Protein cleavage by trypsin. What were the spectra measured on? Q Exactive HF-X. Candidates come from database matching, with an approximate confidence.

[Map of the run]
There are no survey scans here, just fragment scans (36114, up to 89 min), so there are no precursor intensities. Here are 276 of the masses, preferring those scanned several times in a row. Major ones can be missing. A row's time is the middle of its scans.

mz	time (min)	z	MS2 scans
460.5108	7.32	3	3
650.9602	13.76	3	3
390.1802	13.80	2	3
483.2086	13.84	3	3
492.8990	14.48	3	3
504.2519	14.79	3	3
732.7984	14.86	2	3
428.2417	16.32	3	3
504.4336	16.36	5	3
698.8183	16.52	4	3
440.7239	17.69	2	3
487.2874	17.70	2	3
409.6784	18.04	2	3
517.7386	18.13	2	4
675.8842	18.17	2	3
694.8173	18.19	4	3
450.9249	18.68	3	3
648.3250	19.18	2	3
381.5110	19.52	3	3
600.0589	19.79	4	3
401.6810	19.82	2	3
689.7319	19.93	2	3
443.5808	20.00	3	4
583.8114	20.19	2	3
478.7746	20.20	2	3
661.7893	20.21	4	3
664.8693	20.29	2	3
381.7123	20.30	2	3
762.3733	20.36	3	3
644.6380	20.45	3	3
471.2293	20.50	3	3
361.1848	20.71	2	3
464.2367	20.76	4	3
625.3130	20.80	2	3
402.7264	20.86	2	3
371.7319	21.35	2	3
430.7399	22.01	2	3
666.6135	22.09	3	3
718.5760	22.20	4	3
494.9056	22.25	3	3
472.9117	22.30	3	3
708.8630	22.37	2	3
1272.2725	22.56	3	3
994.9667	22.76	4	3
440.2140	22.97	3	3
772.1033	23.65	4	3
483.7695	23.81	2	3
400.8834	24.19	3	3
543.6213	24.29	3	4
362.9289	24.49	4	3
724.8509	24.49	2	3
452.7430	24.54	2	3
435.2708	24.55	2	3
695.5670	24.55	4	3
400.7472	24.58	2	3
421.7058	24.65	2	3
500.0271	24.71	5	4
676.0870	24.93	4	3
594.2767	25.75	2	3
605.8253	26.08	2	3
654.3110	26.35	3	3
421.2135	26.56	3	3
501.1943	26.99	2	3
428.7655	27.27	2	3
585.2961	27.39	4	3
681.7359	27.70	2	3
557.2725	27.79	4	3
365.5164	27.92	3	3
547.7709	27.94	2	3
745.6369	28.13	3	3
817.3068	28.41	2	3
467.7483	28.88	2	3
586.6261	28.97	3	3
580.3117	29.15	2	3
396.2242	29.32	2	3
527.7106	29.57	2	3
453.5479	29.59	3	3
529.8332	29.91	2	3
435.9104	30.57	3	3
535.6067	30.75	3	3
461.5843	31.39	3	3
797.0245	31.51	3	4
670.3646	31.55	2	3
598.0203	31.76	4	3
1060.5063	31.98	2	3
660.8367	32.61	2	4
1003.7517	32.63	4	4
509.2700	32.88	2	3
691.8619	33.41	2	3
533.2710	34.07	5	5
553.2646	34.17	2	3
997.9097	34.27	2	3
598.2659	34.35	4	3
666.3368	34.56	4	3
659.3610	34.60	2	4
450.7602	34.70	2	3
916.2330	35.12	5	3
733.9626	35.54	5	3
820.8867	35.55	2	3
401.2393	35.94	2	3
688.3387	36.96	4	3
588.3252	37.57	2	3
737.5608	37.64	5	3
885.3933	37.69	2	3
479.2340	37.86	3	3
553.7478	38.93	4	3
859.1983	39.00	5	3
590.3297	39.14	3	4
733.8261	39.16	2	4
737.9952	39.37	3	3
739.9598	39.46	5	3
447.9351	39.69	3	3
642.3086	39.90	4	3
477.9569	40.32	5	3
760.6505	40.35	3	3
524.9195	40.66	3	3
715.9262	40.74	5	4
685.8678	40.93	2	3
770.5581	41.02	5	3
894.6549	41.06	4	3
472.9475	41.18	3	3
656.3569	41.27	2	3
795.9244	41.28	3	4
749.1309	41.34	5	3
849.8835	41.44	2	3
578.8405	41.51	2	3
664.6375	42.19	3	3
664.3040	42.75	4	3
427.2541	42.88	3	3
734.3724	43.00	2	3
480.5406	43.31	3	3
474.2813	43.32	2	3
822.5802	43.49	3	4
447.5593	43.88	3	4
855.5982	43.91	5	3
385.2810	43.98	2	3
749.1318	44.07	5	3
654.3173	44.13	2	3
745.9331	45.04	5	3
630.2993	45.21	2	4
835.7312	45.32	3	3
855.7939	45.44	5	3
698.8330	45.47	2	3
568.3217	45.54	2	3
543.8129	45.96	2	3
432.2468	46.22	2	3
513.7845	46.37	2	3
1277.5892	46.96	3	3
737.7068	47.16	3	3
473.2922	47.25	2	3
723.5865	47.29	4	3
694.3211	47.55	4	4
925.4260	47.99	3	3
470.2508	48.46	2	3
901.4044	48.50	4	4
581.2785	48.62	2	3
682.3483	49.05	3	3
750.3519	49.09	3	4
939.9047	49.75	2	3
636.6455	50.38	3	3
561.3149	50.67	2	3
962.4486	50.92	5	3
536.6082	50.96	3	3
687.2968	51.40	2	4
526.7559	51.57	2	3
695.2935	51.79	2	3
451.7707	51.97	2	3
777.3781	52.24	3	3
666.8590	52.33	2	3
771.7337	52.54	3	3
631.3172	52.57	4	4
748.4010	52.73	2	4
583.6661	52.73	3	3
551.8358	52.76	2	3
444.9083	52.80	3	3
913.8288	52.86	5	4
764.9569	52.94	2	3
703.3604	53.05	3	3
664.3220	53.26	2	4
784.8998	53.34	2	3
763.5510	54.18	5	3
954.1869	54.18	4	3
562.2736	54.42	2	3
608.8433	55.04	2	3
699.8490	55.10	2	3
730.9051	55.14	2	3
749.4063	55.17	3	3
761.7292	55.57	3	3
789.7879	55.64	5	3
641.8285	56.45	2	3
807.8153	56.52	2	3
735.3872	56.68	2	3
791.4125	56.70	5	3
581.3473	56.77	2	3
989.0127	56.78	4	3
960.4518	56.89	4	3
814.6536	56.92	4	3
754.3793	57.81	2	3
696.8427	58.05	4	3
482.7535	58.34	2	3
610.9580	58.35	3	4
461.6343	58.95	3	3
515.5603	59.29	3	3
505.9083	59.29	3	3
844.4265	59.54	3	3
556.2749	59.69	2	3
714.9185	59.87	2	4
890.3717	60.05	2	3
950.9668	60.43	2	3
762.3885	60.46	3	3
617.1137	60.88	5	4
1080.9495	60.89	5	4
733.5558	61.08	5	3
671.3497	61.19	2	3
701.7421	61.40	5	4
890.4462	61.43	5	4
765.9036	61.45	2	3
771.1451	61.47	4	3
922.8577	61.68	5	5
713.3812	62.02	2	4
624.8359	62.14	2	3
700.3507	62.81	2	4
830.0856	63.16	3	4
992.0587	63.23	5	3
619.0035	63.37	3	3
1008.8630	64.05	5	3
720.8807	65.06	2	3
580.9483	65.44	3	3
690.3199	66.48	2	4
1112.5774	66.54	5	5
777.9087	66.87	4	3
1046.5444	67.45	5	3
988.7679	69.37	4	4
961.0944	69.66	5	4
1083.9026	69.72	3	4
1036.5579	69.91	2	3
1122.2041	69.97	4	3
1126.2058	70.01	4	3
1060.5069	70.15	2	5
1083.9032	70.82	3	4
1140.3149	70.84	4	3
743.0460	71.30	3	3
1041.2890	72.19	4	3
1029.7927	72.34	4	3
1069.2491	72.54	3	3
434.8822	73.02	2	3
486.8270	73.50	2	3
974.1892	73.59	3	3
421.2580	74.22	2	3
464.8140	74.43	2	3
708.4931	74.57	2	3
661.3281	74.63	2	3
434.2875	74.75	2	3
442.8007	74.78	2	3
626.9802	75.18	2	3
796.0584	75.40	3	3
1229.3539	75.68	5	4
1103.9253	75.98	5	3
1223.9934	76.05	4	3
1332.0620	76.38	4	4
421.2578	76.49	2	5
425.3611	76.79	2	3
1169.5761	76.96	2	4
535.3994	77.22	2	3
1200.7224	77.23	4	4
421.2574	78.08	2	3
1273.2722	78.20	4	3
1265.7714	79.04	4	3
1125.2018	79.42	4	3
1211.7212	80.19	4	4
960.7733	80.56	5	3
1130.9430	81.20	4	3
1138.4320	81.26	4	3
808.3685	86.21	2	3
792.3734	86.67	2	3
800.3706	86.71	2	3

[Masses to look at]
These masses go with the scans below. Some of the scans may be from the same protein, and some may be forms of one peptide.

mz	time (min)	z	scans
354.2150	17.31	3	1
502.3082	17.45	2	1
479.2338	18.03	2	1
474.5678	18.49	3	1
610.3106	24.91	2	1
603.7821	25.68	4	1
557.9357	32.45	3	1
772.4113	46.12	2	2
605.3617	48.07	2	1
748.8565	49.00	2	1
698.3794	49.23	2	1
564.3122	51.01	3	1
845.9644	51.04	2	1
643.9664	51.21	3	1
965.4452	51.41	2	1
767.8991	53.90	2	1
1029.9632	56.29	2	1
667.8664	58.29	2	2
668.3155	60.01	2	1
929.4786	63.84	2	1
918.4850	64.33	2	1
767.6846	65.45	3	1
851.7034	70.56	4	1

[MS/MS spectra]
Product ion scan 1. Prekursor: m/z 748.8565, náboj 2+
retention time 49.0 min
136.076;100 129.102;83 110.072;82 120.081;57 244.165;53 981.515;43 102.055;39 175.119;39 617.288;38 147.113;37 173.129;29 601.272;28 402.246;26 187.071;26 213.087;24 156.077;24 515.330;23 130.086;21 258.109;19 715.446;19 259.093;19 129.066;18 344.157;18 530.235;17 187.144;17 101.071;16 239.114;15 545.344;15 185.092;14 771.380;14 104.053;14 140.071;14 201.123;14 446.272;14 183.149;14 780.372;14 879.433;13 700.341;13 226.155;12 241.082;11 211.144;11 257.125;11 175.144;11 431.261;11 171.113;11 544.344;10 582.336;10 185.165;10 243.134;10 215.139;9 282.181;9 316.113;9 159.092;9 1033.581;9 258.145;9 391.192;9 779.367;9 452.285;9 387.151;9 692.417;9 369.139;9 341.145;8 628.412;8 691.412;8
Assignment: AGEEEPLAVAWSTH
How sure: 99%
Peak labels: 156.077 y1, 257.125 y2, 344.157 y3, 530.235 y4, 601.272 y5, 700.341 y6, 771.380 y7, 981.515 y9, 129.066 b2, 258.109 b3, 387.151 b4, 239.114 y2-H2O, 369.139 b4-H2O, 101.071 a2, 282.181 int. PLA, 316.113 int. GEE, 452.285 int. PLAVA, 102.055 imm E, 110.072 imm H, 159.092 imm W

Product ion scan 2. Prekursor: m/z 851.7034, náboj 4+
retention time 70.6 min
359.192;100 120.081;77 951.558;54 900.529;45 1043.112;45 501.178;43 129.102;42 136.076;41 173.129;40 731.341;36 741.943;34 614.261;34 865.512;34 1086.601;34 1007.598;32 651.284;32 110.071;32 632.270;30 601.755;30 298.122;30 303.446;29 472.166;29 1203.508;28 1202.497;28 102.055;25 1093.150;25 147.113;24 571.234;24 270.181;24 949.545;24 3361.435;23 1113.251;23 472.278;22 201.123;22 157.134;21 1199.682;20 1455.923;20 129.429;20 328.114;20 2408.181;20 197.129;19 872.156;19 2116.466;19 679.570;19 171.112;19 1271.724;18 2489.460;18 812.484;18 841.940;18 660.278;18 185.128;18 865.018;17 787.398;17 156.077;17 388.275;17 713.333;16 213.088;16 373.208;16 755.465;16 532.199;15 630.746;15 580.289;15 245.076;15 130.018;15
Assignment: EM[+15.9949]QGGLVGSDETVALTAFVVIALHHGLAVLPDK
How sure: 90%
Peak labels: 147.113 y1, 359.192 y3, 472.278 y4, 755.465 y7, 812.484 y8, 949.545 y9, 1086.601 y10, 1199.682 y11, 741.943 y14++, 865.018 y16++, 900.529 y17++, 1007.598 y19++, 1043.112 y20++, 632.270 b6, 731.341 b7, 129.102 y1-H2O, 213.088 b2-CH4SO, 501.178 b5-H2O, 614.261 b6-H2O, 713.333 b7-H2O, 1202.497 b12-H2O, 102.055 a1, 157.134 int. AL-CO, 171.112 int. GL, 173.129 int. TV-CO, 185.128 int. AL, 201.123 int. TV, 245.076 int. DE, 270.181 int. GLV, 110.071 imm H, 120.081 imm F, 865.512 y16++ iso1, 1203.508 b12-H2O iso1

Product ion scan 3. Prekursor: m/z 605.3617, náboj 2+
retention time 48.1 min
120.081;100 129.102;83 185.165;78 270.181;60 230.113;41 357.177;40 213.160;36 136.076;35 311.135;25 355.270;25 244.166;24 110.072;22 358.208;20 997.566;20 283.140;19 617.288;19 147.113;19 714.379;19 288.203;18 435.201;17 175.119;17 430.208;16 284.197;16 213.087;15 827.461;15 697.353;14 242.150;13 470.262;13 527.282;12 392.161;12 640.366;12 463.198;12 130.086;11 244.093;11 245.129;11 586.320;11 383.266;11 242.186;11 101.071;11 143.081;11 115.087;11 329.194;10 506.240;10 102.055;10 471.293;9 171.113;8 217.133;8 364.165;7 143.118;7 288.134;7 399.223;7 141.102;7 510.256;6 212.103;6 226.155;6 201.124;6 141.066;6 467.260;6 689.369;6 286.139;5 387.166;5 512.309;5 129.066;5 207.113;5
Assignment: IVGLIQDLKPN
How sure: 99%
Peak labels: 230.113 y2, 358.208 y3, 471.293 y4, 586.320 y5, 714.379 y6, 827.461 y7, 997.566 y9, 213.160 b2, 270.181 b3, 383.266 b4, 212.103 y2-H2O, 213.087 y2-NH3, 697.353 y6-NH3, 185.165 a2, 242.186 a3, 355.270 a4, 284.197 int. GLI, 357.177 int. IQD, 470.262 int. LIQD, 101.071 imm Q

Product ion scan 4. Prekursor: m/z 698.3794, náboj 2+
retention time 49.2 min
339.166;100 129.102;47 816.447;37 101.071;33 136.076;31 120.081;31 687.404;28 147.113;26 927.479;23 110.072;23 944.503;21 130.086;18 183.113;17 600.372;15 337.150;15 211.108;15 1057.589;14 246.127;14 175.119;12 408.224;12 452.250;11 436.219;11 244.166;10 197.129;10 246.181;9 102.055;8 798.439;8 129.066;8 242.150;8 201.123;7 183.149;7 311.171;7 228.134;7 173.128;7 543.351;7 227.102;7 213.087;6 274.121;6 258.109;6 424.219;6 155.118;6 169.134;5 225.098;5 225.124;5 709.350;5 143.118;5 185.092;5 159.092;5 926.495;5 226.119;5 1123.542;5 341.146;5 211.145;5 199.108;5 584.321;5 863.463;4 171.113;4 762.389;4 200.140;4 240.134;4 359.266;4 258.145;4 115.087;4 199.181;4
Assignment: [-17.0265]-QVQLQESGPSLVK
How sure: 99%
Peak labels: 147.113 y1, 246.181 y2, 359.266 y3, 543.351 y5, 600.372 y6, 687.404 y7, 816.447 y8, 944.503 y9, 1057.589 y10, 211.108 b2, 339.166 b3, 452.250 b4, 709.350 b6, 129.102 y1-H2O, 130.086 y1-NH3, 798.439 y8-H2O, 926.495 y9-H2O, 927.479 y9-NH3, 584.321 y11-H2O++, 183.113 a2, 311.171 a3, 173.128 int. SL-CO, 185.092 int. PS, 200.140 int. VQ-CO, 201.123 int. SL, 228.134 int. VQ, 242.150 int. QL, 258.109 int. QE, 101.071 imm Q, 102.055 imm E

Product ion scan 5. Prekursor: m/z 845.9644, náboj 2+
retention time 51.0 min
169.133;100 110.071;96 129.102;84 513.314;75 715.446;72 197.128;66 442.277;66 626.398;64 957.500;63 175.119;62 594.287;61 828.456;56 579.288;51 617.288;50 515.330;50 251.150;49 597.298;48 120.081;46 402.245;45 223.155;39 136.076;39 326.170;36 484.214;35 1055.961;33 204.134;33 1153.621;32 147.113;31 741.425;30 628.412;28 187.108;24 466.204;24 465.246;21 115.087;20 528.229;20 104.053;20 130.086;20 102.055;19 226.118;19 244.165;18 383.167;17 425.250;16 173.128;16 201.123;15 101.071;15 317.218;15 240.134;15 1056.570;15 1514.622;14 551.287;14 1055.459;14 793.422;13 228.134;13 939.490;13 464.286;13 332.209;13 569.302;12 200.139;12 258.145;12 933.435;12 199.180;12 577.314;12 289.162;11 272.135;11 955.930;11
Assignment: KELELQMGNALFIGK
How sure: 90%
Peak labels: 147.113 y1, 204.134 y2, 317.218 y3, 464.286 y4, 258.145 b2, 465.246 b8++, 129.102 y1-H2O, 130.086 y1-NH3, 187.108 y2-NH3, 240.134 b2-H2O, 101.071 imm Q, 102.055 imm E, 104.053 imm M, 120.081 imm F
Likely interfering peptide: SGTHTLPVEQGDMQGHFSMSVPVESDIAPVAR [z=4] - 175.119 y1, 383.167 b4, 442.277 y4, 484.214 b5, 513.314 y5, 597.298 b6, 626.398 y6, 741.425 y7, 793.422 b8, 828.456 y8, 957.500 y9, 1056.570 y10, 1153.621 y11

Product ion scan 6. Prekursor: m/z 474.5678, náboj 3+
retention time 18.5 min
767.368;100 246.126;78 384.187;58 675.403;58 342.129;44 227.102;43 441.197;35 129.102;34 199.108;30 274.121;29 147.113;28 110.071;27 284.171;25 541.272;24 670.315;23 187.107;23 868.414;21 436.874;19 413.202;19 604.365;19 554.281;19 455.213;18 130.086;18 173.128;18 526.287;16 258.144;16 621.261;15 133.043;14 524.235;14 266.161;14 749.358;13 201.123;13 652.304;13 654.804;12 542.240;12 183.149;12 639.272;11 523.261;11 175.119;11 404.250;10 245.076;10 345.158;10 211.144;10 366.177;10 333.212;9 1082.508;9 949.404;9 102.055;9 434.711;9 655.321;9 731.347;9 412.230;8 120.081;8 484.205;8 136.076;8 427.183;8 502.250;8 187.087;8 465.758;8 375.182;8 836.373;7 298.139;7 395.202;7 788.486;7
Assignment: LPEN[+0.9840]VTPEEQHK
How sure: 98%
Peak labels: 147.113 y1, 284.171 y2, 412.230 y3, 541.272 y4, 670.315 y5, 767.368 y6, 384.187 y6++, 868.414 y7, 434.711 y7++, 1082.508 y9, 654.804 y11++, 436.874 y11+++, 211.144 b2, 455.213 b4, 554.281 b5, 129.102 y1-H2O, 130.086 y1-NH3, 266.161 y2-H2O, 395.202 y3-NH3, 523.261 y4-H2O, 652.304 y5-H2O, 749.358 y6-H2O, 375.182 y6-H2O++, 183.149 a2, 526.287 a5, 342.129 int. PEN[+0.9840], 413.202 int. N[+0.9840]VTP, 441.197 int. PEN[+0.9840]V, 484.205 int. PEEQ, 621.261 int. PEEQH, 102.055 imm E, 110.071 imm H

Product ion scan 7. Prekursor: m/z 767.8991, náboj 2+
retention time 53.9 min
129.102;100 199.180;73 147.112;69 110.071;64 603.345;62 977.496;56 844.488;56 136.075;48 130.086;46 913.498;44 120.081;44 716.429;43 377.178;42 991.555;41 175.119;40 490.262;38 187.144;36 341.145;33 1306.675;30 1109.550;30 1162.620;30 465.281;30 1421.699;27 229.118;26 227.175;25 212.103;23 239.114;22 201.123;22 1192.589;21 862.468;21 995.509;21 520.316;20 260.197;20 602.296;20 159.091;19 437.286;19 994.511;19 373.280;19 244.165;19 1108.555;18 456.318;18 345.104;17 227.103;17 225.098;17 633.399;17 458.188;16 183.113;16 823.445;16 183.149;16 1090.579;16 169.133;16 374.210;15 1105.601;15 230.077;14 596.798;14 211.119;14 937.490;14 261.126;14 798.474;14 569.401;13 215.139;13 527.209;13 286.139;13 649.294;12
Assignment: IDGSGNFQILLSDR
How sure: 99%
Peak labels: 175.119 y1, 377.178 y3, 490.262 y4, 603.345 y5, 716.429 y6, 844.488 y7, 991.555 y8, 1105.601 y9, 1162.620 y10, 1306.675 y12, 1421.699 y13, 229.118 b2, 286.139 b3, 527.209 b6-NH3, 201.123 a2, 120.081 imm F
Likely interfering peptide: IITHPNFNGNTLDNDIM[+15.9949]LIK [z=3] - 147.112 y1, 227.175 b2, 260.197 y2, 373.280 y3, 465.281 b4, 520.316 y4, 633.399 y5, 823.445 b7, 862.468 y7, 937.490 b8, 977.496 y8, 994.511 b9, 1090.579 y9, 1108.555 b10

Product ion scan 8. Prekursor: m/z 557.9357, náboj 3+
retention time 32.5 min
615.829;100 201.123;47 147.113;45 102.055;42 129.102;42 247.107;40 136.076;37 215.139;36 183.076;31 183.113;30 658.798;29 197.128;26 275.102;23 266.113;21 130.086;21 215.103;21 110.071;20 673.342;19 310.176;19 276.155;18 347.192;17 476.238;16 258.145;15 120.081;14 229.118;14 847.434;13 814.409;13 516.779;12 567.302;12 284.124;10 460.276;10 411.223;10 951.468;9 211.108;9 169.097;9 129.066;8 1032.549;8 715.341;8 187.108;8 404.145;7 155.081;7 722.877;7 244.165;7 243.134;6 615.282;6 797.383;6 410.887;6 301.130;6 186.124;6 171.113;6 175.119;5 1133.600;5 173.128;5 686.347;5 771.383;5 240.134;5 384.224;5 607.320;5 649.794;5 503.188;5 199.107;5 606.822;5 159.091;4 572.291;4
Assignment: EIISDYHQQFTYK
How sure: 99%
Peak labels: 147.113 y1, 310.176 y2, 411.223 y3, 686.347 y5, 814.409 y6, 951.468 y7, 476.238 y7++, 615.282 y9++, 658.798 y10++, 715.341 y11++, 243.134 b2, 129.102 y1-H2O, 130.086 y1-NH3, 797.383 y6-NH3, 649.794 y10-H2O++, 102.055 a1, 215.139 a2, 503.188 int. SDYH, 110.071 imm H, 120.081 imm F, 136.076 imm Y

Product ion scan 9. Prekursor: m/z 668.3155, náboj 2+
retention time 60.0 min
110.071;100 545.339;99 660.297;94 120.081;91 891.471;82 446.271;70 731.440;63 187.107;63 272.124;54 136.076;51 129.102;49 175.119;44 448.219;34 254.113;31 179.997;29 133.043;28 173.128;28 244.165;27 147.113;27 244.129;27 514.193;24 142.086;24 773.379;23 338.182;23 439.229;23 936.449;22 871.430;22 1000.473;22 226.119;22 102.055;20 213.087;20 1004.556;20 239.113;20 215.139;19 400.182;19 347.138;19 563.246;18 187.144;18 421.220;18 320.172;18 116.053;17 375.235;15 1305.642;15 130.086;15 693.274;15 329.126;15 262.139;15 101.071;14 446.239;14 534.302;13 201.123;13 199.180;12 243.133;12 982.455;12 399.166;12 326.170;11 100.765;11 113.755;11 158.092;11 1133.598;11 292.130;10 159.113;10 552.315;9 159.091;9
Assignment: [+27.9949]-GSVQYLPDWDK
How sure: 60%
Other possibilities: GS[+27.9949]VQYLPDWDK (prob. 20%)
Peak labels (top candidate): 147.113 y1, 262.139 y2, 448.219 y3, 660.297 y5, 936.449 y7, 272.124 b3, 400.182 b4, 563.246 b5, 773.379 b7, 129.102 y1-H2O, 130.086 y1-NH3, 254.113 b3-H2O, 244.129 a3, 326.170 int. LPD, 399.166 int. PDW, 514.193 int. PDWD, 101.071 imm Q, 136.076 imm Y, 159.091 imm W

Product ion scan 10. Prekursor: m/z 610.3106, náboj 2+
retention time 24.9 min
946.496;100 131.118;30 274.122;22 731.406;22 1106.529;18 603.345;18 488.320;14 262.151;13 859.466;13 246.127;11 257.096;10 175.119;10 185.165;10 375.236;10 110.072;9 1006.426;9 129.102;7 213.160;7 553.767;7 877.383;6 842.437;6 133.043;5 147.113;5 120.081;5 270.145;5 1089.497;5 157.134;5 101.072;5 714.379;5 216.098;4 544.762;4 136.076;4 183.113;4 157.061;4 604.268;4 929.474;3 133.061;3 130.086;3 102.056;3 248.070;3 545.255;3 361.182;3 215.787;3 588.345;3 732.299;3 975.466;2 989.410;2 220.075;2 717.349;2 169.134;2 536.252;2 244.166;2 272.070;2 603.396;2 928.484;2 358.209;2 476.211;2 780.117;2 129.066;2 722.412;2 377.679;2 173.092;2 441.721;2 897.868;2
Assignment: IC[+57.0215]SQQDILSR
How sure: 99%
Peak labels: 175.119 y1, 262.151 y2, 375.236 y3, 488.320 y4, 603.345 y5, 731.406 y6, 859.466 y7, 946.496 y8, 1106.529 y9, 553.767 y9++, 274.122 b2, 732.299 b6, 358.209 y3-NH3, 714.379 y6-NH3, 842.437 y7-NH3, 928.484 y8-H2O, 929.474 y8-NH3, 1089.497 y9-NH3, 544.762 y9-H2O++, 545.255 y9-NH3++, 246.127 a2, 216.098 int. SQ, 220.075 int. C[+57.0215]S-CO, 248.070 int. C[+57.0215]S, 101.072 imm Q, 133.043 imm C(cam)

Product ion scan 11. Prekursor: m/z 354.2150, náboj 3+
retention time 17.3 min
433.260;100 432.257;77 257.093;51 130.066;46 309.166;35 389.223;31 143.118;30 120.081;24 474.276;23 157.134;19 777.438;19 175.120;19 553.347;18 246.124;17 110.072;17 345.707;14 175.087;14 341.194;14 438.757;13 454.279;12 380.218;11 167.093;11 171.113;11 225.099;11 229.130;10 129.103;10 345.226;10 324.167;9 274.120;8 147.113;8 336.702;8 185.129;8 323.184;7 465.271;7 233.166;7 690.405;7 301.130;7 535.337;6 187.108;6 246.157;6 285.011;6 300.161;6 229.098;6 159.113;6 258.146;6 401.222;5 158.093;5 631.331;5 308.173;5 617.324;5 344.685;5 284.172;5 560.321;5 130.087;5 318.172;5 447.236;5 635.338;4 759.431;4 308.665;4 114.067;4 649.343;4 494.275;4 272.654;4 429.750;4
Assignment: LAVSHVIH[+57.0215]K
How sure: 75%
Peak labels: 147.113 y1, 341.194 y2, 454.279 y3, 553.347 y4, 690.405 y5, 345.707 y5++, 777.438 y6, 389.223 y6++, 438.757 y7++, 474.276 y8++, 185.129 b2, 129.103 y1-H2O, 130.087 y1-NH3, 323.184 y2-H2O, 324.167 y2-NH3, 535.337 y4-H2O, 759.431 y6-H2O, 380.218 y6-H2O++, 429.750 y7-H2O++, 465.271 y8-H2O++, 157.134 a2, 258.146 int. AVS, 110.072 imm H

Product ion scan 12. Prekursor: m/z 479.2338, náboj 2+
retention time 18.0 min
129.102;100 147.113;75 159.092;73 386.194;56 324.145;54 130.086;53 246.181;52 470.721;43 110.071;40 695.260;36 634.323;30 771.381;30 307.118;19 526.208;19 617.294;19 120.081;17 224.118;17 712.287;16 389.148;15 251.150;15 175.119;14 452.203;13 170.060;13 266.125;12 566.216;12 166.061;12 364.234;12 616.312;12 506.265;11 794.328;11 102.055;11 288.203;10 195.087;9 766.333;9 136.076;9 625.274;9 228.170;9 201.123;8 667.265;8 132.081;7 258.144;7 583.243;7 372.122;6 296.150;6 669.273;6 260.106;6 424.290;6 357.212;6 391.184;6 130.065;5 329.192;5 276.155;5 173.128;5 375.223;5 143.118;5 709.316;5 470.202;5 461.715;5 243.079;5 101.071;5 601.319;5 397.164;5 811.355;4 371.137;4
Assignment: WHQMEVK
How sure: 99%
Peak labels: 147.113 y1, 246.181 y2, 375.223 y3, 506.265 y4, 634.323 y5, 771.381 y6, 386.194 y6++, 324.145 b2, 452.203 b3, 583.243 b4, 712.287 b5, 811.355 b6, 129.102 y1-H2O, 130.086 y1-NH3, 228.170 y2-H2O, 357.212 y3-H2O, 616.312 y5-H2O, 617.294 y5-NH3, 566.216 b4-NH3, 695.260 b5-NH3, 794.328 b6-NH3, 296.150 a2, 470.721 precursor-NH3++, 260.106 int. QM, 266.125 int. HQ, 371.137 int. QME-H2O, 389.148 int. QME, 397.164 int. HQM, 526.208 int. HQME, 101.071 imm Q, 102.055 imm E, 110.071 imm H, 159.092 imm W

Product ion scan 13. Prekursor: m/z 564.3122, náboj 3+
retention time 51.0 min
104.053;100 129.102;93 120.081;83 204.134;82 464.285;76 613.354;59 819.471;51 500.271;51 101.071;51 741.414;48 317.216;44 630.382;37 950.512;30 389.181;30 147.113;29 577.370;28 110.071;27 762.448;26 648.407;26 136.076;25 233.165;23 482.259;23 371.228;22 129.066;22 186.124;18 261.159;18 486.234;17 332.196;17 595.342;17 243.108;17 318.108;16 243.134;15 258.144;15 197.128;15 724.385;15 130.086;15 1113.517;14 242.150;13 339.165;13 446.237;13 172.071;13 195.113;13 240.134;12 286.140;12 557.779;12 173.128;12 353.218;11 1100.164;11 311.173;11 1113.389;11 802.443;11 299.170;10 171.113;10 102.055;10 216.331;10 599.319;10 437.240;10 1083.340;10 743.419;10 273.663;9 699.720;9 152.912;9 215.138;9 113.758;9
The same neutral mass as scan 5, in a different charge state and at about the same time. The peaks in common include scan 5's b2, y1, y2, y3 and y4.
Assignment: KELELQMGNALFIGK
How sure: 99%
Peak labels: 147.113 y1, 204.134 y2, 317.216 y3, 464.285 y4, 577.370 y5, 648.407 y6, 762.448 y7, 819.471 y8, 950.512 y9, 258.144 b2, 371.228 b3, 500.271 b4, 613.354 b5, 741.414 b6, 557.779 b10++, 129.102 y1-H2O, 130.086 y1-NH3, 186.124 y2-H2O, 802.443 y8-NH3, 240.134 b2-H2O, 353.218 b3-H2O, 482.259 b4-H2O, 595.342 b5-H2O, 724.385 b6-NH3, 171.113 int. IG, 172.071 int. GN, 215.138 int. EL-CO, 233.165 int. LF-CO, 242.150 int. LQ, 243.108 int. GNA, 243.134 int. EL, 261.159 int. LF, 299.170 int. NAL, 332.196 int. ALF, 446.237 int. NALF, 101.071 imm Q, 102.055 imm E, 104.053 imm M, 120.081 imm F

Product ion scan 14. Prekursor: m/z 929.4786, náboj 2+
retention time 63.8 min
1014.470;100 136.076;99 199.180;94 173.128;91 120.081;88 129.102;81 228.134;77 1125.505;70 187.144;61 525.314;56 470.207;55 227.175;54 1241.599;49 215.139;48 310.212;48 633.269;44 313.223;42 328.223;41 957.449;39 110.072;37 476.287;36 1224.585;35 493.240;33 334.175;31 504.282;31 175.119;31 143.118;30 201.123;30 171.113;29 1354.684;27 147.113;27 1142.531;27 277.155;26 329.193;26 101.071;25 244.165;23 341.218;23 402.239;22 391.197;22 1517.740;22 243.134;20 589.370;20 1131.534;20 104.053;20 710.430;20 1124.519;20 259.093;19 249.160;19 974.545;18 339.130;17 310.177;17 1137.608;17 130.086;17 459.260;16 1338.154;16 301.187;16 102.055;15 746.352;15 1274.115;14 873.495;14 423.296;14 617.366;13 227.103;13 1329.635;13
Assignment: GLGLYLVQGPNLYC[+57.0215]YK
How sure: 99%
Peak labels: 147.113 y1, 310.177 y2, 470.207 y3, 633.269 y4, 746.352 y5, 957.449 y7, 1014.470 y8, 1142.531 y9, 1241.599 y10, 1354.684 y11, 1517.740 y12, 171.113 b2, 228.134 b3, 341.218 b4, 504.282 b5, 617.366 b6, 129.102 y1-H2O, 130.086 y1-NH3, 1125.505 y9-NH3, 143.118 a2, 313.223 a4, 476.287 a5, 589.370 a6, 334.175 int. GLY, 391.197 int. NLY, 101.071 imm Q, 136.076 imm Y

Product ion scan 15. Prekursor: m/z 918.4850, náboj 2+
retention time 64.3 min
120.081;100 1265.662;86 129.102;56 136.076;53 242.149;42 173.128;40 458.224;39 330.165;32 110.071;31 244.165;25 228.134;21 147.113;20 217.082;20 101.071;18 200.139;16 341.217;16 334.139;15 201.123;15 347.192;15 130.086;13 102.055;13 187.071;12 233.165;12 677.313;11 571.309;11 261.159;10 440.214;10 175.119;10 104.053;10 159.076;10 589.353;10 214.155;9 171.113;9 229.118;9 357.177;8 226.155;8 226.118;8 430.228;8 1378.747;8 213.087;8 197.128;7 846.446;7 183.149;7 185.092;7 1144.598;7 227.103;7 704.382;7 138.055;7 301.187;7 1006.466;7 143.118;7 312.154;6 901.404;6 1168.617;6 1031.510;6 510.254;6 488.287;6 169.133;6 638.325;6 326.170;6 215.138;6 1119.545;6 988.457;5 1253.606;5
Assignment: TDLQIPSYTLDLSEIK
How sure: 99%
Peak labels: 147.113 y1, 589.353 y5, 704.382 y6, 1168.617 y10, 1265.662 y11, 1378.747 y12, 217.082 b2, 330.165 b3, 458.224 b4, 571.309 b5, 129.102 y1-H2O, 130.086 y1-NH3, 312.154 b3-H2O, 440.214 b4-H2O, 430.228 a4, 357.177 int. DLQ, 677.313 int. PSYTLD, 101.071 imm Q, 102.055 imm E, 136.076 imm Y

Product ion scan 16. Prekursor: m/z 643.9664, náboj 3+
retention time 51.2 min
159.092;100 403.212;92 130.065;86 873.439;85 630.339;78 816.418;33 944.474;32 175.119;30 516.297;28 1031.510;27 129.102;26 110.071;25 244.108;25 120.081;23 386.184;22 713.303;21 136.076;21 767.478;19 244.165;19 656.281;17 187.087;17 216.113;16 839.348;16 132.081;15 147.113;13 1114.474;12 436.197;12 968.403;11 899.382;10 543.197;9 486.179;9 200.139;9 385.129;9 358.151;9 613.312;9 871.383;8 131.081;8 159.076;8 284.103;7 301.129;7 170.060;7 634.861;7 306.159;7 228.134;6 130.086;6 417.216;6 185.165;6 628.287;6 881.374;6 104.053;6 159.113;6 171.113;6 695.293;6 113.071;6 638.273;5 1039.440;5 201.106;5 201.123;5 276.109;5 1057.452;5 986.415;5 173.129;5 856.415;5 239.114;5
Assignment: SC[+57.0215]HTGLGWSAGWNIPMR
How sure: 99%
Peak labels: 175.119 y1, 306.159 y2, 403.212 y3, 516.297 y4, 630.339 y5, 816.418 y6, 873.439 y7, 944.474 y8, 1031.510 y9, 385.129 b3, 486.179 b4, 543.197 b5, 656.281 b6, 713.303 b7, 899.382 b8, 986.415 b9, 1057.452 b10, 1114.474 b11, 386.184 y3-NH3, 613.312 y5-NH3, 856.415 y7-NH3, 638.273 b6-H2O, 695.293 b7-H2O, 881.374 b8-H2O, 968.403 b9-H2O, 1039.440 b10-H2O, 628.287 a6, 871.383 a8, 131.081 int. TG-CO, 159.076 int. TG, 171.113 int. GL, 200.139 int. NI-CO, 216.113 int. GW-CO, 228.134 int. NI, 239.114 int. HT, 244.108 int. GW, 301.129 int. WN, 358.151 int. GWN, 104.053 imm M, 110.071 imm H, 159.092 imm W

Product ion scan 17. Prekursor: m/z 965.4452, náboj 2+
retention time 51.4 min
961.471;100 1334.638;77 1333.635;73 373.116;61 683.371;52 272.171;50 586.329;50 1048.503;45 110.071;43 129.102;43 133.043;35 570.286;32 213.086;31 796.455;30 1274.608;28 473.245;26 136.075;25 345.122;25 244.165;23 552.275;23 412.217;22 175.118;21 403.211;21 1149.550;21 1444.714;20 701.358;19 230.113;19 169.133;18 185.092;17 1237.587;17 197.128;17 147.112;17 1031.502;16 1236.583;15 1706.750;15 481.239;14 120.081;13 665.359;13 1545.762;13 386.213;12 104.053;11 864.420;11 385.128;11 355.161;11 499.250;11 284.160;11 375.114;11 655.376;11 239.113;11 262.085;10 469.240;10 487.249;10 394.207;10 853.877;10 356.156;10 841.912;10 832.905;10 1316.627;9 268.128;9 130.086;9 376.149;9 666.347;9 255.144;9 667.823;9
The same neutral mass as scan 16, at another charge and at about the same time. Shared peaks include that scan's b3, y1, y3 and y9.
Assignment: SC[+57.0215]HTGLGWSAGWNIPMR
How sure: 80%
Other possibilities: SC[+57.0215]HTGLGWSAGWNIMPR (prob. 10%)
Peak labels (top candidate): 175.118 y1, 403.211 y3, 1031.502 y9, 1274.608 y11, 1444.714 y13, 1545.762 y14, 841.912 y15++, 385.128 b3, 832.905 y15-H2O++, 104.053 imm M, 110.071 imm H, 133.043 imm C(cam)

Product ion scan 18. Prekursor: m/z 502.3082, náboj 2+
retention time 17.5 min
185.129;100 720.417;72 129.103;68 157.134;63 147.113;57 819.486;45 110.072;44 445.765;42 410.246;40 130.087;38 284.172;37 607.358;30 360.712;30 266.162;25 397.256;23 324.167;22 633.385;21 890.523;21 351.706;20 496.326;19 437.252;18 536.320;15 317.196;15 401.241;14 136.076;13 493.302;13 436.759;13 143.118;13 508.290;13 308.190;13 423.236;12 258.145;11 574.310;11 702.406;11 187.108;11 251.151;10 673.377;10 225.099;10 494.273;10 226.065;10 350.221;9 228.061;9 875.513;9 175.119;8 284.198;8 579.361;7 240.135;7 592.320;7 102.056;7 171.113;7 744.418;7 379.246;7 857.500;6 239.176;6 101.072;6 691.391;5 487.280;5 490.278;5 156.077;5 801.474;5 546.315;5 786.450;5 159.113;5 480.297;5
Assignment: LAVSHVIHK
How sure: 99%
Peak labels: 147.113 y1, 284.172 y2, 397.256 y3, 496.326 y4, 633.385 y5, 317.196 y5++, 720.417 y6, 360.712 y6++, 819.486 y7, 410.246 y7++, 890.523 y8, 445.765 y8++, 185.129 b2, 284.198 b3, 508.290 b5, 607.358 b6, 857.500 b8, 129.103 y1-H2O, 130.087 y1-NH3, 266.162 y2-H2O, 379.246 y3-H2O, 702.406 y6-H2O, 351.706 y6-H2O++, 801.474 y7-H2O, 401.241 y7-H2O++, 436.759 y8-H2O++, 437.252 y8-NH3++, 490.278 b5-H2O, 157.134 a2, 480.297 a5, 579.361 a6, 493.302 precursor-H2O++, 143.118 int. AV-CO, 159.113 int. VS-CO, 171.113 int. AV, 187.108 int. VS, 225.099 int. SH, 240.135 int. AVS-H2O, 251.151 int. IH, 258.145 int. AVS, 324.167 int. VSH, 350.221 int. HVI, 423.236 int. VSHV, 487.280 int. HVIH, 110.072 imm H

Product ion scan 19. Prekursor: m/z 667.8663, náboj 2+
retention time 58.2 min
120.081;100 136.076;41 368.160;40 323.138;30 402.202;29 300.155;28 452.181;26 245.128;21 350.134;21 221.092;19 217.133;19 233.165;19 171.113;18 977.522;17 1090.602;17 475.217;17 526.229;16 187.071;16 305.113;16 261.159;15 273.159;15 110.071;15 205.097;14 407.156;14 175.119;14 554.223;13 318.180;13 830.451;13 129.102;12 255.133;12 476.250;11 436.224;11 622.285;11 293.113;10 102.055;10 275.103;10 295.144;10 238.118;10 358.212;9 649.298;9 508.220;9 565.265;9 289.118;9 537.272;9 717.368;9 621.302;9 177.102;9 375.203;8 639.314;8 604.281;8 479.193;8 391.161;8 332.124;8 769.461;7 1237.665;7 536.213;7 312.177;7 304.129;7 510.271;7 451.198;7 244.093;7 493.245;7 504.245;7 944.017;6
Assignment: PFLFLIYEHR
How sure: 99%
Peak labels: 175.119 y1, 312.177 y2, 604.281 y4, 717.368 y5, 830.451 y6, 977.522 y7, 1090.602 y8, 1237.665 y9, 245.128 b2, 358.212 b3, 217.133 a2, 102.055 imm E, 110.071 imm H, 120.081 imm F, 136.076 imm Y

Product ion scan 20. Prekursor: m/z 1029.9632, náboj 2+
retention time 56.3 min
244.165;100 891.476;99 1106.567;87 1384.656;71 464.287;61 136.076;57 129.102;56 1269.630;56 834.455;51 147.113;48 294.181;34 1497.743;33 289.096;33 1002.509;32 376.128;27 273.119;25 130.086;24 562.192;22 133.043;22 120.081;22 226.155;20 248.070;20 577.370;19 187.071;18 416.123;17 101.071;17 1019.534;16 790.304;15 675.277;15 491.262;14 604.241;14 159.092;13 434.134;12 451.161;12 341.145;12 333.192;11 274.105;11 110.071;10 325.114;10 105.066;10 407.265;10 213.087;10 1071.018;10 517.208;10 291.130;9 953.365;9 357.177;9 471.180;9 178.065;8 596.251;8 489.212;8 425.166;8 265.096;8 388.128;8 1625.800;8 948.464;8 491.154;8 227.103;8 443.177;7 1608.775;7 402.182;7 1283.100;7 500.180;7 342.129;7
Assignment: ADSC[+57.0215]QLDYSQGPC[+57.0215]LGLFK
How sure: 99%
Peak labels: 147.113 y1, 294.181 y2, 407.265 y3, 464.287 y4, 577.370 y5, 834.455 y7, 891.476 y8, 1019.534 y9, 1106.567 y10, 1269.630 y11, 1384.656 y12, 1497.743 y13, 1625.800 y14, 187.071 b2, 274.105 b3, 434.134 b4, 562.192 b5, 675.277 b6, 790.304 b7, 953.365 b8, 129.102 y1-H2O, 130.086 y1-NH3, 1002.509 y9-NH3, 1608.775 y14-NH3, 416.123 b4-H2O, 248.070 int. SC[+57.0215], 273.119 int. SQG, 289.096 int. C[+57.0215]Q, 357.177 int. QLD, 376.128 int. SC[+57.0215]Q, 402.182 int. C[+57.0215]QL, 489.212 int. SC[+57.0215]QL, 491.154 int. DSC[+57.0215]Q, 517.208 int. C[+57.0215]QLD, 101.071 imm Q, 120.081 imm F, 133.043 imm C(cam), 136.076 imm Y

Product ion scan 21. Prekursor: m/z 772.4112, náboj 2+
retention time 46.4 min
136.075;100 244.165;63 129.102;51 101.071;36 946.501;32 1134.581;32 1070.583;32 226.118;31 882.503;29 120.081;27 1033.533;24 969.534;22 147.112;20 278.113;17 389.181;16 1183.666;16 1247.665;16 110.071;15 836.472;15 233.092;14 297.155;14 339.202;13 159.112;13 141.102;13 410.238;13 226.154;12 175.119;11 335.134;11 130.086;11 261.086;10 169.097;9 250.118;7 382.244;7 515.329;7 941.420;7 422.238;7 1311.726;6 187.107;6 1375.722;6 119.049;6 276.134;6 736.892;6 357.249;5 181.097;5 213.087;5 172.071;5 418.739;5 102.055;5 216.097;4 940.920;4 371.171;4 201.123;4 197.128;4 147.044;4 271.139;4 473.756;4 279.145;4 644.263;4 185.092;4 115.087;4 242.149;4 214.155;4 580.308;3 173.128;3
Assignment: APQLTSPELM[+15.9949]ALTR
How sure: 99%
Peak labels: 175.119 y1, 946.501 y8, 473.756 y8++, 1033.533 y9, 1134.581 y10, 1247.665 y11, 1375.722 y12, 736.892 y13++, 169.097 b2, 297.155 b3, 410.238 b4, 882.503 y8-CH4SO, 969.534 y9-CH4SO, 1070.583 y10-CH4SO, 1183.666 y11-CH4SO, 1311.726 y12-CH4SO, 279.145 b3-H2O, 580.308 b6-H2O, 141.102 a2, 382.244 a4, 339.202 int. PQL, 101.071 imm Q, 102.055 imm E

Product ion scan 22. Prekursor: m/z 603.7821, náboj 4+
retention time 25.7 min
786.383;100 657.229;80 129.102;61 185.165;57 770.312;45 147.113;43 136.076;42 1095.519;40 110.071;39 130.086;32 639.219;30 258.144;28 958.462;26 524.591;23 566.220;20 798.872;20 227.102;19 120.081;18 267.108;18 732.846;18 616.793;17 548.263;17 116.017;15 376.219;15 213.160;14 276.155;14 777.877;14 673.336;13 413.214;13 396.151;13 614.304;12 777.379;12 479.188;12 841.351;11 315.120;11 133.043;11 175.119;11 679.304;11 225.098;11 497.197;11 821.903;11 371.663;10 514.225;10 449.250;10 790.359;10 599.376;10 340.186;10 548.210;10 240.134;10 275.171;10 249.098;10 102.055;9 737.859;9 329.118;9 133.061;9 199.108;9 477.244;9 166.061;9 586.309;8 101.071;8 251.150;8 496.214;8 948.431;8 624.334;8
Assignment: EHETC[+57.0215]LAPELHHGNYFTTQK
How sure: 99%
Peak labels: 147.113 y1, 275.171 y2, 376.219 y3, 624.334 y5, 958.462 y8, 1095.519 y9, 548.263 y9++, 616.793 y10++, 673.336 y11++, 737.859 y12++, 786.383 y13++, 524.591 y13+++, 821.903 y14++, 267.108 b2, 396.151 b3, 497.197 b4, 657.229 b5, 329.118 b5++, 770.312 b6, 841.351 b7, 129.102 y1-H2O, 130.086 y1-NH3, 258.144 y2-NH3, 777.379 y13-H2O++, 777.877 y13-NH3++, 249.098 b2-H2O, 479.188 b4-H2O, 639.219 b5-H2O, 102.055 a1, 199.108 int. PE-CO, 227.102 int. PE, 251.150 int. LH, 340.186 int. PEL, 477.244 int. PELH, 614.304 int. PELHH, 101.071 imm Q, 110.071 imm H, 120.081 imm F, 133.043 imm C(cam), 136.076 imm Y

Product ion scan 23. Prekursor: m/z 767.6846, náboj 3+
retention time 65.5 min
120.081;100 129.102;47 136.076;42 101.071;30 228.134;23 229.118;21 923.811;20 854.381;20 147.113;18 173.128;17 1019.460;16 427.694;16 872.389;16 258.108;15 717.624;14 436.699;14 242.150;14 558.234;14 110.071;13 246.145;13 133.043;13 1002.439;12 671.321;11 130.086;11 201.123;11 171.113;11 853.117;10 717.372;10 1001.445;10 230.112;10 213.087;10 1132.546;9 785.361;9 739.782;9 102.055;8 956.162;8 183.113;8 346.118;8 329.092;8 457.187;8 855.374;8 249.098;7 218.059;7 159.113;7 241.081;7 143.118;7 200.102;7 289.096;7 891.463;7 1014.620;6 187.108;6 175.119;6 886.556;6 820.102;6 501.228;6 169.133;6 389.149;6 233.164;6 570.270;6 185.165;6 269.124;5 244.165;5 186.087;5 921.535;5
Assignment: TPC[+57.0215]AQLNSFLQEYGTQGC[+57.0215]QV
How sure: 90%
Peak labels: 246.145 y2, 558.234 b5, 671.321 b6, 785.361 b7, 872.389 b8, 1019.460 b9, 1132.546 b10, 228.134 y2-H2O, 229.118 y2-NH3, 389.149 y3-NH3, 854.381 b8-H2O, 855.374 b8-NH3, 1001.445 b9-H2O, 1002.439 b9-NH3, 171.113 a2, 346.118 int. QGC[+57.0215], 457.187 int. PC[+57.0215]AQ, 570.270 int. PC[+57.0215]AQL, 101.071 imm Q, 102.055 imm E, 120.081 imm F, 133.043 imm C(cam), 136.076 imm Y

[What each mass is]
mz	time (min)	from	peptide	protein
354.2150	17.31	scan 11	LAVSHVIH[+57.0215]K (uncertain)	-
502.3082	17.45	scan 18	LAVSHVIHK	-
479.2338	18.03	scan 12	WHQMEVK	-
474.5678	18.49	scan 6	LPEN[+0.9840]VTPEEQHK	-
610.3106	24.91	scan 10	IC[+57.0215]SQQDILSR	-
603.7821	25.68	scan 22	EHETC[+57.0215]LAPELHHGNYFTTQK	-
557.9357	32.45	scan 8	EIISDYHQQFTYK	-
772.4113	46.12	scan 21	APQLTSPELM[+15.9949]ALTR	-
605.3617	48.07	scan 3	IVGLIQDLKPN	-
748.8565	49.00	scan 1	AGEEEPLAVAWSTH	-
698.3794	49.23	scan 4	[-17.0265]-QVQLQESGPSLVK	-
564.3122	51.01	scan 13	KELELQMGNALFIGK	-
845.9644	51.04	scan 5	KELELQMGNALFIGK	-
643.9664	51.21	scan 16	SC[+57.0215]HTGLGWSAGWNIPMR	-
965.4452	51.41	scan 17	SC[+57.0215]HTGLGWSAGWNIPMR (uncertain)	-
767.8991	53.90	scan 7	IDGSGNFQILLSDR	-
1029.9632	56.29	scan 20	ADSC[+57.0215]QLDYSQGPC[+57.0215]LGLFK	-
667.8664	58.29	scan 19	PFLFLIYEHR	SERPIND1
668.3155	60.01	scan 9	[+27.9949]-GSVQYLPDWDK (site uncertain)	-
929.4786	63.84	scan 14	GLGLYLVQGPNLYC[+57.0215]YK	-
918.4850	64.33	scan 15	TDLQIPSYTLDLSEIK	-
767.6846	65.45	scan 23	TPC[+57.0215]AQLNSFLQEYGTQGC[+57.0215]QV	-
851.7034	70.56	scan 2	EM[+15.9949]QGGLVGSDETVALTAFVVIALHHGLAVLPDK	-